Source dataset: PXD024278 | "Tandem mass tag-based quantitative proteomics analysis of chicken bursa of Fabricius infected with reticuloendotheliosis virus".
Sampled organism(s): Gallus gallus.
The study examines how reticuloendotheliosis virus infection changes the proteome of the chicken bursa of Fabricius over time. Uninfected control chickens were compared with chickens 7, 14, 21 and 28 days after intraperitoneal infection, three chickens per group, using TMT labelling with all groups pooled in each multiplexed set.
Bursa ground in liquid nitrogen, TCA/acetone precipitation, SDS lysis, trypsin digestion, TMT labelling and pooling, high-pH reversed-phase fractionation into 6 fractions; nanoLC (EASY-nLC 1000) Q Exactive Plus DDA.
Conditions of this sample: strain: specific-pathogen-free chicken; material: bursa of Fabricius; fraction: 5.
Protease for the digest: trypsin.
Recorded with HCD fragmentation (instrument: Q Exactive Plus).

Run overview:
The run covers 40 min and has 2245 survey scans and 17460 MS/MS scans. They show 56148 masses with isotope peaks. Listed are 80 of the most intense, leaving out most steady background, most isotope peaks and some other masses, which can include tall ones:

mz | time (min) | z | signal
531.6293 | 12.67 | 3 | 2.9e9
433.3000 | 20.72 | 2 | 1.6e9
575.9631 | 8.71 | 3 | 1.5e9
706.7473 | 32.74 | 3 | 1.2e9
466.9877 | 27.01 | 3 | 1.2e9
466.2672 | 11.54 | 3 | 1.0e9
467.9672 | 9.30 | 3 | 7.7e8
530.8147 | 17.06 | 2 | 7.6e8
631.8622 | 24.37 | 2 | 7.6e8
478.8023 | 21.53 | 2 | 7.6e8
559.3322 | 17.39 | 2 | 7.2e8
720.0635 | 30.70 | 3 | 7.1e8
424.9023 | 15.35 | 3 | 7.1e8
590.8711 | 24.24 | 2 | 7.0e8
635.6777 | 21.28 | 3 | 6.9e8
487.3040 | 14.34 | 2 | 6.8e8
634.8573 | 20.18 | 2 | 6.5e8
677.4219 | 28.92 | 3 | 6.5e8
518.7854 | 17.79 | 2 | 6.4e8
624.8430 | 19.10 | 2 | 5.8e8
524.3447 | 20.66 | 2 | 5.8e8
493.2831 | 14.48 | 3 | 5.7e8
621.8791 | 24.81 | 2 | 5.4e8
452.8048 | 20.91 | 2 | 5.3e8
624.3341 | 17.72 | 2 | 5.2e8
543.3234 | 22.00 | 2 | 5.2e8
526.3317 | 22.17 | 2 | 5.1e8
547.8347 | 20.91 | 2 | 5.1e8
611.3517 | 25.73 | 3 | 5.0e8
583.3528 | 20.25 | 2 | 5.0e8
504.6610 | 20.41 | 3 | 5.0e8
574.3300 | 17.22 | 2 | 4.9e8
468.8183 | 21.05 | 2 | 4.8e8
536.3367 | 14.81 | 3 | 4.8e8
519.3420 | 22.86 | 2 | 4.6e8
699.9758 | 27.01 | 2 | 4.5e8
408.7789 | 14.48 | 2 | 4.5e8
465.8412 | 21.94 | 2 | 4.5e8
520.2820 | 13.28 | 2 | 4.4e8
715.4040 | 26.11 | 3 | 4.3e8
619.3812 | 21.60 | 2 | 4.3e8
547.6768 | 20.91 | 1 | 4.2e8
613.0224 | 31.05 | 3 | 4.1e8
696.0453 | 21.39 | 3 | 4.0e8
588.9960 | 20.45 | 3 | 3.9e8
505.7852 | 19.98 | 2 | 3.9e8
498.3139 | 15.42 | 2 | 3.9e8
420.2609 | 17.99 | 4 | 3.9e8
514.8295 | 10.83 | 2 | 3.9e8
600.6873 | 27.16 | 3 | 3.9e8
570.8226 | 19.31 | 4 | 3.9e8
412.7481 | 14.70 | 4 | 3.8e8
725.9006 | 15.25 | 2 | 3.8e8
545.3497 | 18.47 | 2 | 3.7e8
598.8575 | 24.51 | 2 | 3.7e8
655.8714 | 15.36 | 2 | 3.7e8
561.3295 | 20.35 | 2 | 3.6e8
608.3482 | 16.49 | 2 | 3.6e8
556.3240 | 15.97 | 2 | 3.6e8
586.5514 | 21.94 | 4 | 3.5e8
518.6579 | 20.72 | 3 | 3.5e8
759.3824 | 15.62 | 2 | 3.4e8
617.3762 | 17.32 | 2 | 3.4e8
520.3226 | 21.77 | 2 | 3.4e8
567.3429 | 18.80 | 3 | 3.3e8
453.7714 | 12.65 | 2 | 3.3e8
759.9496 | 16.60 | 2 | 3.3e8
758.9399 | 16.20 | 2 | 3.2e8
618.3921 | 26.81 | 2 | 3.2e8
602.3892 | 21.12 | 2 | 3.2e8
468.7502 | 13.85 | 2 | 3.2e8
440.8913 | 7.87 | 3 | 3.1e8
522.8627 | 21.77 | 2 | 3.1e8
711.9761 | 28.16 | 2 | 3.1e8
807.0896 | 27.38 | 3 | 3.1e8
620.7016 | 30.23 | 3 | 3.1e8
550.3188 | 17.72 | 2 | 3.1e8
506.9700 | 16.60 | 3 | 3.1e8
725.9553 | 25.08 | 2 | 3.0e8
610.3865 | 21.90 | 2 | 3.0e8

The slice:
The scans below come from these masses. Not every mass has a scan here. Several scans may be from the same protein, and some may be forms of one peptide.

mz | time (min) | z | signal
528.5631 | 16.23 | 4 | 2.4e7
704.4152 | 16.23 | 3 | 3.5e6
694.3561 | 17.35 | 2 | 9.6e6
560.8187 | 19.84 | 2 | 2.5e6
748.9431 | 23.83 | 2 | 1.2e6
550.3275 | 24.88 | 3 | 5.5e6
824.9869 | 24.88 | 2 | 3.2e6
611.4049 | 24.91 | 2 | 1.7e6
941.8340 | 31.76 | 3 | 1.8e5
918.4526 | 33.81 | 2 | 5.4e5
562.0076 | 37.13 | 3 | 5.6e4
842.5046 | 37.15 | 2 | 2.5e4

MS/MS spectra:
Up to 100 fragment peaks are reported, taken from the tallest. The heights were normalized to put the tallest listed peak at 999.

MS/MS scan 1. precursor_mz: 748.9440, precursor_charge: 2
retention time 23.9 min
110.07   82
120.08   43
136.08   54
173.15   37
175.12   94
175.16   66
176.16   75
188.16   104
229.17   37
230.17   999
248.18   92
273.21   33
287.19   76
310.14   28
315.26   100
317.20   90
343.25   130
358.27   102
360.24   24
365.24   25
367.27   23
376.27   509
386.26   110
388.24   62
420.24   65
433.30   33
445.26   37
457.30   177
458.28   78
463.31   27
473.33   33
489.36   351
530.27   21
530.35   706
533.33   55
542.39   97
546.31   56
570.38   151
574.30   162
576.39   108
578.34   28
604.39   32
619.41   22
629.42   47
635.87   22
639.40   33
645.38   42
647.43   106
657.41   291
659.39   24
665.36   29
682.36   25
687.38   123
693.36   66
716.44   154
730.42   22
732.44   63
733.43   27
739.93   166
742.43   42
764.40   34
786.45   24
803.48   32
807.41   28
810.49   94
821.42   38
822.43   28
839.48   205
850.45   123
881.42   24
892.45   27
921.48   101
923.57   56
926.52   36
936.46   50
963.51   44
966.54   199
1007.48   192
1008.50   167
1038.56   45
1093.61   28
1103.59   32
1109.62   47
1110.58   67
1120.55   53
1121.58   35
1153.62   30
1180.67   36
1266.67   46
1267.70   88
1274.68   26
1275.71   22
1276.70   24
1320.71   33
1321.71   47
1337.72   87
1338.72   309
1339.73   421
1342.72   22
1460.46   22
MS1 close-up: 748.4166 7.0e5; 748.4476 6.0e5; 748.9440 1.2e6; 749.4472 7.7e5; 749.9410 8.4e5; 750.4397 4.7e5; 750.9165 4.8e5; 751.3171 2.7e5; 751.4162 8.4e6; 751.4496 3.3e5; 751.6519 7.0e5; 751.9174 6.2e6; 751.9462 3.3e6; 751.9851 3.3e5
Candidate sequences:
* (+229.16)-SAGELYASLK(+229.16)	90%
From: tRNA (guanine(10)-N(2))-methyltransferase TRMT11 (TRMT11, Q6YJI5)
Ion assignments:
  136.08 imm(Y)
  230.17 cleaved tag
  317.20 b1
  358.27 y1-18
  360.24 a2
  376.27 y1
  388.24 b2
  445.26 b3
  489.36 y2
  546.31 y8-18^2+
  574.30 b4
  576.39 y3
  629.42 y4-18
  647.43 y4
  659.39 a5
  687.38 b5
  739.93 precursor-18^2+
  810.49 y5
  850.45 b6
  921.48 b7
  923.57 y6
  1103.59 b9-18
  1109.62 y8
  1180.67 y9

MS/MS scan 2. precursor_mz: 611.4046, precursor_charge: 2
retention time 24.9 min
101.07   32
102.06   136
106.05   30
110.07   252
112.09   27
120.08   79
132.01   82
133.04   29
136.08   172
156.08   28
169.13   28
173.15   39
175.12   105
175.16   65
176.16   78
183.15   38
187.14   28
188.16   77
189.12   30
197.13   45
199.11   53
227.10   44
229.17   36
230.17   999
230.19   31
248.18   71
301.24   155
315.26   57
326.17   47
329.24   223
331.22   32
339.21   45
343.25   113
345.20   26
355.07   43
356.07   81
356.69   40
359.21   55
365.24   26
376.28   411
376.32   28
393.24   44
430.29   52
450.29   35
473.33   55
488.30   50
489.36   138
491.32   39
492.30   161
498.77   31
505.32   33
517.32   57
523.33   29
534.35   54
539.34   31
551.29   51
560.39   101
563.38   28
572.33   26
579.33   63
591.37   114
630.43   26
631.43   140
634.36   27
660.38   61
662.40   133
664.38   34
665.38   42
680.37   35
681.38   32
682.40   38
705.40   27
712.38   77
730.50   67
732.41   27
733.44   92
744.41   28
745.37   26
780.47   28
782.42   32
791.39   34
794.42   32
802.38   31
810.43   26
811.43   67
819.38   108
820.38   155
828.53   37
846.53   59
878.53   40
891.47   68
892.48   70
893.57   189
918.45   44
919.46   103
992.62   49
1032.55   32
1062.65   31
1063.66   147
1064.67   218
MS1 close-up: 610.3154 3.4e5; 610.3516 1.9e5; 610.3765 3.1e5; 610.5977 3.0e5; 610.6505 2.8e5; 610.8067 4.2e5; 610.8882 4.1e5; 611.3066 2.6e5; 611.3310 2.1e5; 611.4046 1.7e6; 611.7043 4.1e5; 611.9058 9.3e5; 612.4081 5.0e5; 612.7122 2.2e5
Candidate sequences:
* (+229.16)-VYVAALK(+229.16)	85%
From: Mitogen-activated protein kinase kinase kinase 1 (MAP3K1, A0A8V0YIE3)
Ion assignments:
  136.08 imm(Y)
  230.17 cleaved tag
  301.24 a1
  329.24 b1
  376.28 y1
  489.36 y2
  492.30 b2
  560.39 y3
  563.38 a3
  591.37 b3
  631.43 y4
  662.40 b4
  730.50 y5
  733.44 b5
  846.53 b6
  893.57 y6

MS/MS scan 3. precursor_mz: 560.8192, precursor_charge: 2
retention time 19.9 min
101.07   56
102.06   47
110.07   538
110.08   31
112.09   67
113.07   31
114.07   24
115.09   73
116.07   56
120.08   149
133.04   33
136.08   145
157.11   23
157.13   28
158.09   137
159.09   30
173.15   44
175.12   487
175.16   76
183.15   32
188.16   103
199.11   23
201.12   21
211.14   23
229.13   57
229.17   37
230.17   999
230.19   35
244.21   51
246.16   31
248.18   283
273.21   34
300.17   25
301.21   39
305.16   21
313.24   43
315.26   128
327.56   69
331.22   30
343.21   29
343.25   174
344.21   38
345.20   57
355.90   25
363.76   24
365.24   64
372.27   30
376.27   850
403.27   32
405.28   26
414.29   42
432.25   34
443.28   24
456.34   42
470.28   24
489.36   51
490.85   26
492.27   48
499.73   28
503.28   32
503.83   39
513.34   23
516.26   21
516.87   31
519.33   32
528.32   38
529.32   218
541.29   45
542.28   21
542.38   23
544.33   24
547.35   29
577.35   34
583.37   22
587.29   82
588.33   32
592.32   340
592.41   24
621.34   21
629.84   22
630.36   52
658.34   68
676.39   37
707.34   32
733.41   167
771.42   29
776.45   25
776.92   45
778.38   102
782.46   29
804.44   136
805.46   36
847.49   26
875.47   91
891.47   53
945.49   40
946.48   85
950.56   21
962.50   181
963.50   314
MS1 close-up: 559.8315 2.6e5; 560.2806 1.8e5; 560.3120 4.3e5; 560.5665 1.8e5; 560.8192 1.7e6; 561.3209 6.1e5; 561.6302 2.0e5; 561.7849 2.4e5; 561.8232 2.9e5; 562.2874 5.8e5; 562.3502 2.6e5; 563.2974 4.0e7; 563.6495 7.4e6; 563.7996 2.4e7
Candidate sequences:
* (+229.16)-IADFGAAAR	99%
From: Mitogen-activated protein kinase kinase kinase 1 (MAP3K1, A0A8V0YIE3)
Ion assignments:
  112.09 imm(R-17)
  120.08 imm(F)
  157.11 y1-18
  158.09 y1-17
  175.12 y1
  229.13 y2-17
  230.17 cleaved tag
  246.16 y2
  300.17 y3-17
  315.26 a1
  343.25 b1
  414.29 b2
  529.32 b3
  592.32 y6
  676.39 b4
  707.34 y7
  733.41 b5
  776.45 a6
  778.38 y8
  804.44 b6
  847.49 a7
  875.47 b7

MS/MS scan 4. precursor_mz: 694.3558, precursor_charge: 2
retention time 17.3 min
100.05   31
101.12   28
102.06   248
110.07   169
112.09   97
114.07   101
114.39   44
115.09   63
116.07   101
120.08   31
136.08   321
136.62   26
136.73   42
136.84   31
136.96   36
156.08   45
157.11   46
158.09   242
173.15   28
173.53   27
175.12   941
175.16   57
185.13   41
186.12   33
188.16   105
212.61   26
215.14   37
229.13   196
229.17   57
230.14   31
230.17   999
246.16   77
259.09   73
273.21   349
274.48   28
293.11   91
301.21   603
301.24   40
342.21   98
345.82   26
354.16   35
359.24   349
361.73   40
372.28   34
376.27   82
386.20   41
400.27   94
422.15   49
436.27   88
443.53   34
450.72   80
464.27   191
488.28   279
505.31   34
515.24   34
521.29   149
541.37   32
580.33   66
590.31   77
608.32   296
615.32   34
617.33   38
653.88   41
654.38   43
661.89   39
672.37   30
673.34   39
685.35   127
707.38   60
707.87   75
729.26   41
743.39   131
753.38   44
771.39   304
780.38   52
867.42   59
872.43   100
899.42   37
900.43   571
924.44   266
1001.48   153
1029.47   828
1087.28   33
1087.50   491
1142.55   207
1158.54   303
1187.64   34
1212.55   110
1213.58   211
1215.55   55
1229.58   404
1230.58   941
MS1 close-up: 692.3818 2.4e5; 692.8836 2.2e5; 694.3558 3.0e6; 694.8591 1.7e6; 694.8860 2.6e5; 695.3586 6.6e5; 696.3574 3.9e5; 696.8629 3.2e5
Candidate sequences:
* (+229.16)-AYGSYEELAR	99%
From: Trans-1,2-dihydrobenzene-1,2-diol dehydrogenase (DHDH, A0A8V0XM79)
Ion assignments:
  102.06 imm(E)
  112.09 imm(R-17)
  136.08 imm(Y)
  157.11 y1-18
  158.09 y1-17
  175.12 y1
  185.13 LA internal
  229.13 y2-17
  230.14 y2-17 isotope
  230.17 cleaved tag
  246.16 y2
  259.09 EE internal
  273.21 a1
  293.11 YE internal
  301.21 b1
  342.21 y3-17
  359.24 y3
  422.15 YEE internal
  436.27 a2
  464.27 b2
  488.28 y4
  521.29 b3
  580.33 a4
  590.31 b4-18
  608.32 b4
  617.33 y5
  685.35 precursor-18^2+
  743.39 a5
  753.38 b5-18
  771.39 b5
  867.42 y7
  872.43 a6
  900.43 b6
  924.44 y8
  1001.48 a7
  1029.47 b7
  1087.50 y9
  1142.55 b8
  1213.58 b9

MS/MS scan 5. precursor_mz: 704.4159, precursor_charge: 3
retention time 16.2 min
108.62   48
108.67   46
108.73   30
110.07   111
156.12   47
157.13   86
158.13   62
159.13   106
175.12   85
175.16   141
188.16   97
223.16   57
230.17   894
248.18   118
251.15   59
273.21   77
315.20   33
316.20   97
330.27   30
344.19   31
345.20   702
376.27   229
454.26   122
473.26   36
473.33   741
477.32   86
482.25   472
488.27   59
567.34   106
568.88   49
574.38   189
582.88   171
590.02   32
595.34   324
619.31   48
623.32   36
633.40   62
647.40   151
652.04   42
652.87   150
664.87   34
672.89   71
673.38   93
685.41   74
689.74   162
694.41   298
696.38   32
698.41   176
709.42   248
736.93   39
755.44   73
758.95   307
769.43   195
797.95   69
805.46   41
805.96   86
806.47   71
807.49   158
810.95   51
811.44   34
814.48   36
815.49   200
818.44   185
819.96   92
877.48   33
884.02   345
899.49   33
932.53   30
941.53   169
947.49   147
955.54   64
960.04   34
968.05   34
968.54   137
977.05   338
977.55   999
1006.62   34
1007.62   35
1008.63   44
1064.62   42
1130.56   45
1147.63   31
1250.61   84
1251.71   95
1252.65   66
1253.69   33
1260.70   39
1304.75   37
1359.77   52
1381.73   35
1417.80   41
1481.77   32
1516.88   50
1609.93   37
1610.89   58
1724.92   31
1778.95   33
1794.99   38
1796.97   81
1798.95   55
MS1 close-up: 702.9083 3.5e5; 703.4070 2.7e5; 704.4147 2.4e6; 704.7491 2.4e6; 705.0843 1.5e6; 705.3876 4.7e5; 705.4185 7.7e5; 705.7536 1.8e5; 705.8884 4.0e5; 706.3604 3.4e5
Candidate sequences:
* (+229.16)-DHIVLK(+229.16)EDETPK(+229.16)	99%
From: Jupiter microtubule associated homolog 2 (A0A8V0Z3F8)
Ion assignments:
  110.07 imm(H)
  223.16 HI-28 internal
  230.17 cleaved tag
  251.15 HI internal
  345.20 b1
  376.27 y1
  454.26 a2
  473.33 y2
  482.25 b2
  567.34 a3
  574.38 y3
  582.88 b6^2+
  595.34 b3
  647.40 b7^2+
  652.87 y7^2+
  685.41 y4-18
  694.41 b4
  698.41 precursor-18^3+
  709.42 y8^2+
  758.95 y9^2+
  769.43 b9^2+
  807.49 b5
  810.95 b10-18^2+
  811.44 b10-17^2+
  815.49 y10^2+
  818.44 y5
  819.96 b10^2+
  884.02 y11^2+
  947.49 y6
  1304.75 y7

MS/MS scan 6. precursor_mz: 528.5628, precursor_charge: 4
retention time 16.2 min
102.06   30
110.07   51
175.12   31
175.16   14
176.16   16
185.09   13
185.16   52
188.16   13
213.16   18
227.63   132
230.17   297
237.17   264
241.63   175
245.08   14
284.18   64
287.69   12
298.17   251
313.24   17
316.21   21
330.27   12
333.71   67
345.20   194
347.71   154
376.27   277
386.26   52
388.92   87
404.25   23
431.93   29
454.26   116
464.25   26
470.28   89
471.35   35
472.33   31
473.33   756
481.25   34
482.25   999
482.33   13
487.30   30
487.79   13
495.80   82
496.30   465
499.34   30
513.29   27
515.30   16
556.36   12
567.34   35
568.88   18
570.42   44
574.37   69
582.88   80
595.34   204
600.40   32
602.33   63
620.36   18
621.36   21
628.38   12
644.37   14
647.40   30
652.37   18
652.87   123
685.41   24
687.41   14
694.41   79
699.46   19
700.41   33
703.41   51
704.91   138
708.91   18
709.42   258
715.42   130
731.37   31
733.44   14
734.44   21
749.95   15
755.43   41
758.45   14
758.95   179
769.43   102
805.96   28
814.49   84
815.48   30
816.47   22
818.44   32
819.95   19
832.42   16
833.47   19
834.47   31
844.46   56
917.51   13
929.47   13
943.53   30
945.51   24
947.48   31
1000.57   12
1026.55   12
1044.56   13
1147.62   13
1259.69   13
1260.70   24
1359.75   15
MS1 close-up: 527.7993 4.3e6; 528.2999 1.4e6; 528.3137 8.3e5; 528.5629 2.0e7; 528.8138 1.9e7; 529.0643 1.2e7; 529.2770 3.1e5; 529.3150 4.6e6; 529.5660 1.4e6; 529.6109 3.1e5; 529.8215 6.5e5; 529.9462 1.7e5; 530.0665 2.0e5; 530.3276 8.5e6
The same neutral mass as scan 5, in a different charge state and at about the same time. Recurring here: scan 5's y1, y2, y3, y5, y6, y7^2+, y8^2+ and y9^2+.
Candidate sequences:
* (+229.16)-DHIVLK(+229.16)EDETPK(+229.16)	99%
From: Jupiter microtubule associated homolog 2 (A0A8V0Z3F8)
Ion assignments:
  102.06 imm(E)
  110.07 imm(H)
  185.16 IV-28 internal
  213.16 IV internal
  230.17 cleaved tag
  237.17 y2^2+
  241.63 b2^2+
  245.08 ED internal
  287.69 y3^2+
  298.17 b3^2+
  345.20 b1
  347.71 b4^2+
  376.27 y1
  388.92 b6^3+
  404.25 b5^2+
  431.93 b7^3+
  454.26 a2
  464.25 b2-18
  470.28 b8^3+
  471.35 LK(+229.16) internal
  473.33 y2
  482.25 b2
  487.30 K(+229.16)E internal
  513.29 b9^3+
  556.36 y3-18
  567.34 a3
  570.42 VLK(+229.16) internal
  574.37 y3
  582.88 b6^2+
  595.34 b3
  602.33 K(+229.16)ED internal
  644.37 y7-17^2+
  647.40 b7^2+
  652.87 y7^2+
  685.41 y4-18
  694.41 b4
  699.46 VLK(+229.16)E internal
  700.41 y8-18^2+
  703.41 y4
  704.91 b8^2+
  709.42 y8^2+
  715.42 LK(+229.16)ED internal
  731.37 K(+229.16)EDE internal
  749.95 y9-18^2+
  758.95 y9^2+
  769.43 b9^2+
  818.44 y5
  819.95 b10^2+
  929.47 y6-18
  947.48 y6

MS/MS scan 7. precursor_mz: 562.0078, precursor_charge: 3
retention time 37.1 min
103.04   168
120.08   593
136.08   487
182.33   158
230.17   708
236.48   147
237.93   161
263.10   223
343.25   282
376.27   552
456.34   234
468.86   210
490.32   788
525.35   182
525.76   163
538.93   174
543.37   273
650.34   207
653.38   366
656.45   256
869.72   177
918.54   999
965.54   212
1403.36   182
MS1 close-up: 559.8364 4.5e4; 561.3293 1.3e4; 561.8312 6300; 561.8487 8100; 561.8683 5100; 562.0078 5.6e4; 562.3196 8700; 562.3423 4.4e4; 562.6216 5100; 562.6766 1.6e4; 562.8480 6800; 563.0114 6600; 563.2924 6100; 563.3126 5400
Candidate sequences:
* (+229.16)-LLSLFDIYNK(+229.16)	99%
From: Tissue factor (IFNAR2, A0A8V0YD02)
Ion assignments:
  120.08 imm(F)
  136.08 imm(Y)
  230.17 cleaved tag
  263.10 FD internal
  343.25 b1
  376.27 y1
  456.34 b2
  490.32 y2
  525.35 b3-18
  543.37 b3
  653.38 y3
  656.45 b4
  918.54 b6

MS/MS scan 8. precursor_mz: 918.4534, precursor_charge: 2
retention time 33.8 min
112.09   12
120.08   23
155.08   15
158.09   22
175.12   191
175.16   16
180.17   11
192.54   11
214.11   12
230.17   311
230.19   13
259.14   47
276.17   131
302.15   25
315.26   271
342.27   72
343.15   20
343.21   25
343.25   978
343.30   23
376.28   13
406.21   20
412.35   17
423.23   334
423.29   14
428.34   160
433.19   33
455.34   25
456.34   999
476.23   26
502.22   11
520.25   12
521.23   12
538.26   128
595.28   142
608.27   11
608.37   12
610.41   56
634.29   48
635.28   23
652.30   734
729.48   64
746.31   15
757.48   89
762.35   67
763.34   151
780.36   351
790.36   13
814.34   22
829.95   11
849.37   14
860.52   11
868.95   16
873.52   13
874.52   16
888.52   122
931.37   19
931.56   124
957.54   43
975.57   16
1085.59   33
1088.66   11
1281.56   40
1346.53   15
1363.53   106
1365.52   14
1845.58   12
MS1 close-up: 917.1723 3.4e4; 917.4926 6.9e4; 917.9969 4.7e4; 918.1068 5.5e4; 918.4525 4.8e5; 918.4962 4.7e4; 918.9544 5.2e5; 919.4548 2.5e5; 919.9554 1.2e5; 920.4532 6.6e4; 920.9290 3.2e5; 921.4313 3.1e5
Candidate sequences: unassigned

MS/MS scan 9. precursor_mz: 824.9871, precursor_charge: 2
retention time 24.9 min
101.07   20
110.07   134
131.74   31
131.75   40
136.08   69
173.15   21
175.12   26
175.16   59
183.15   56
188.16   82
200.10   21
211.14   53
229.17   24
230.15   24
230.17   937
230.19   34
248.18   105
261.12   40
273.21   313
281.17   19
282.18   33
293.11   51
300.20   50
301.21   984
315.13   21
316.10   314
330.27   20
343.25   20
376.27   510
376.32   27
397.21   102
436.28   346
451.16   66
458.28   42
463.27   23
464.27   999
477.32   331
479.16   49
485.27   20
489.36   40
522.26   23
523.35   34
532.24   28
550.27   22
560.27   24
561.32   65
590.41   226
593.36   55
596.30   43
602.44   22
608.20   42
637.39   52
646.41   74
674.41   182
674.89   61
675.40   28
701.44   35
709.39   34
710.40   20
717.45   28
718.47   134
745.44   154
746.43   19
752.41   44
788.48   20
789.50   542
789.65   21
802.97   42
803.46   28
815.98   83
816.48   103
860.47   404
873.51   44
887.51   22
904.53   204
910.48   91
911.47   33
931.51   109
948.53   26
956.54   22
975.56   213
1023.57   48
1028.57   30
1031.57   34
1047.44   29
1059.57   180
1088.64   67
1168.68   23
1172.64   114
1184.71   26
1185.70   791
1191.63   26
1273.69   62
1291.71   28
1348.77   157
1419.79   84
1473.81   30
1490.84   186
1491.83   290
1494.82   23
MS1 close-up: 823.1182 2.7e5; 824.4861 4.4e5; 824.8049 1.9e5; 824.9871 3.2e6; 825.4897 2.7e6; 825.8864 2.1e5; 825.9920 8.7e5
Candidate sequences:
* (+229.16)-AYPLADAQLTK(+229.16)	99%
From: H/ACA ribonucleoprotein complex subunit 2 (A0A8V0Y1R2)
Ion assignments:
  101.07 imm(Q)
  136.08 imm(Y)
  183.15 PL-28 internal
  200.10 AQ internal
  211.14 PL internal
  230.17 cleaved tag
  261.12 YP internal
  273.21 a1
  282.18 PLA internal
  301.21 b1
  315.13 DAQ internal
  376.27 y1
  397.21 PLAD internal
  436.28 a2
  464.27 b2
  477.32 y2
  561.32 b3
  590.41 y3
  593.36 y9^2+
  596.30 PLADAQ internal
  646.41 a4
  674.41 b4
  674.89 y10^2+
  701.44 y4-17
  717.45 a5
  718.47 y4
  745.44 b5
  789.50 y5
  815.98 precursor-18^2+
  816.48 precursor-17^2+
  860.47 b6
  887.51 y6-17
  904.53 y6
  931.51 b7
  975.56 y7
  1031.57 a8
  1059.57 b8
  1088.64 y8
  1168.68 y9-17
  1172.64 b9
  1185.70 y9
  1273.69 b10
  1348.77 y10

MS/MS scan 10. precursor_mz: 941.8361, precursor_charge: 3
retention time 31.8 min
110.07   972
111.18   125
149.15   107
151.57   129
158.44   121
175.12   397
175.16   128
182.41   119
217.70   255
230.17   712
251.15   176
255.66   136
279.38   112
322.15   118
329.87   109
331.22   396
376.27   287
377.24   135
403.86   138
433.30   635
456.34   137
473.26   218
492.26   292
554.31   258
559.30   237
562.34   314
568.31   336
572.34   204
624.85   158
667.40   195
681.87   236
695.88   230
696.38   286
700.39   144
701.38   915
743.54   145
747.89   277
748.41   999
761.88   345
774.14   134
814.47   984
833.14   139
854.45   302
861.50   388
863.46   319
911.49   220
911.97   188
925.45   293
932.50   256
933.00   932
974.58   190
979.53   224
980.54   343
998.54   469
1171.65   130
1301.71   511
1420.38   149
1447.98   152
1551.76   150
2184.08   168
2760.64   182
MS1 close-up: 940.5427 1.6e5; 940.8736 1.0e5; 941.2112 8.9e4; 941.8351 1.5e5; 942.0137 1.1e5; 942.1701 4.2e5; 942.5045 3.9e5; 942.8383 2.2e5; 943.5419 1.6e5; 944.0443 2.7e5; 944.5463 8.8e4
Candidate sequences:
* (+229.16)-GWVEIPSHLNC(+57.02)PTELIWEGK(+229.16)	99%
From: Trans-1,2-dihydrobenzene-1,2-diol dehydrogenase (DHDH, A0A8V0XM79)
Ion assignments:
  110.07 imm(H)
  230.17 cleaved tag
  251.15 HL internal
  322.15 PSH internal
  376.27 y1
  433.30 y2
  473.26 b2
  554.31 PTELI internal
  559.30 b8-18^2+
  562.34 y3
  568.31 b8^2+
  572.34 b3
  624.85 b9^2+
  681.87 b10^2+
  701.38 b4
  748.41 y4
  761.88 b11^2+
  814.47 b5
  861.50 y5
  925.45 b14^2+
  974.58 y6
  980.54 b7-18
  998.54 b7
  1301.71 y9

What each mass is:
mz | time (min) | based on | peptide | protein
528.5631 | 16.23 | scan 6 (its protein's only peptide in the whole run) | (+229.16)-DHIVLK(+229.16)EDETPK(+229.16) | Jupiter microtubule associated homolog 2 (A0A8V0Z3F8) (rests on one peptide)
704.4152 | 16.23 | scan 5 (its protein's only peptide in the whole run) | (+229.16)-DHIVLK(+229.16)EDETPK(+229.16) | Jupiter microtubule associated homolog 2 (A0A8V0Z3F8) (rests on one peptide)
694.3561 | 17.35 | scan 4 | (+229.16)-AYGSYEELAR | DHDH
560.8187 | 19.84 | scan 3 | (+229.16)-IADFGAAAR | MAP3K1
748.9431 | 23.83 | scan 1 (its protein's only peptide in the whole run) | (+229.16)-SAGELYASLK(+229.16) | TRMT11 (rests on one peptide)
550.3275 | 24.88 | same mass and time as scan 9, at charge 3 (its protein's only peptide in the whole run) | (+229.16)-AYPLADAQLTK(+229.16) | H/ACA ribonucleoprotein complex subunit 2 (A0A8V0Y1R2) (rests on one peptide)
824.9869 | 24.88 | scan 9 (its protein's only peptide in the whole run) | (+229.16)-AYPLADAQLTK(+229.16) | H/ACA ribonucleoprotein complex subunit 2 (A0A8V0Y1R2) (rests on one peptide)
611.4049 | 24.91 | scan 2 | (+229.16)-VYVAALK(+229.16) | MAP3K1
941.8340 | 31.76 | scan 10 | (+229.16)-GWVEIPSHLNC(+57.02)PTELIWEGK(+229.16) | DHDH
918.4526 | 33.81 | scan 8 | no label | -
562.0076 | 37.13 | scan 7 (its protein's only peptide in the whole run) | (+229.16)-LLSLFDIYNK(+229.16) | IFNAR2 (rests on one peptide)
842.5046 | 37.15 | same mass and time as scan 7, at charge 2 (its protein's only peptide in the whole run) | (+229.16)-LLSLFDIYNK(+229.16) | IFNAR2 (rests on one peptide)

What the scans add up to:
- Scans 2 and 3: 2 peptides of Mitogen-activated protein kinase kinase kinase 1 (MAP3K1, A0A8V0YIE3). These scans cover residues 523-529 and 1252-1260 of its 1378 residues.
- Scans 4 and 10: 2 peptides of Trans-1,2-dihydrobenzene-1,2-diol dehydrogenase (DHDH, A0A8V0XM79). These scans cover residues 113-122 and 305-324 of its 395 residues.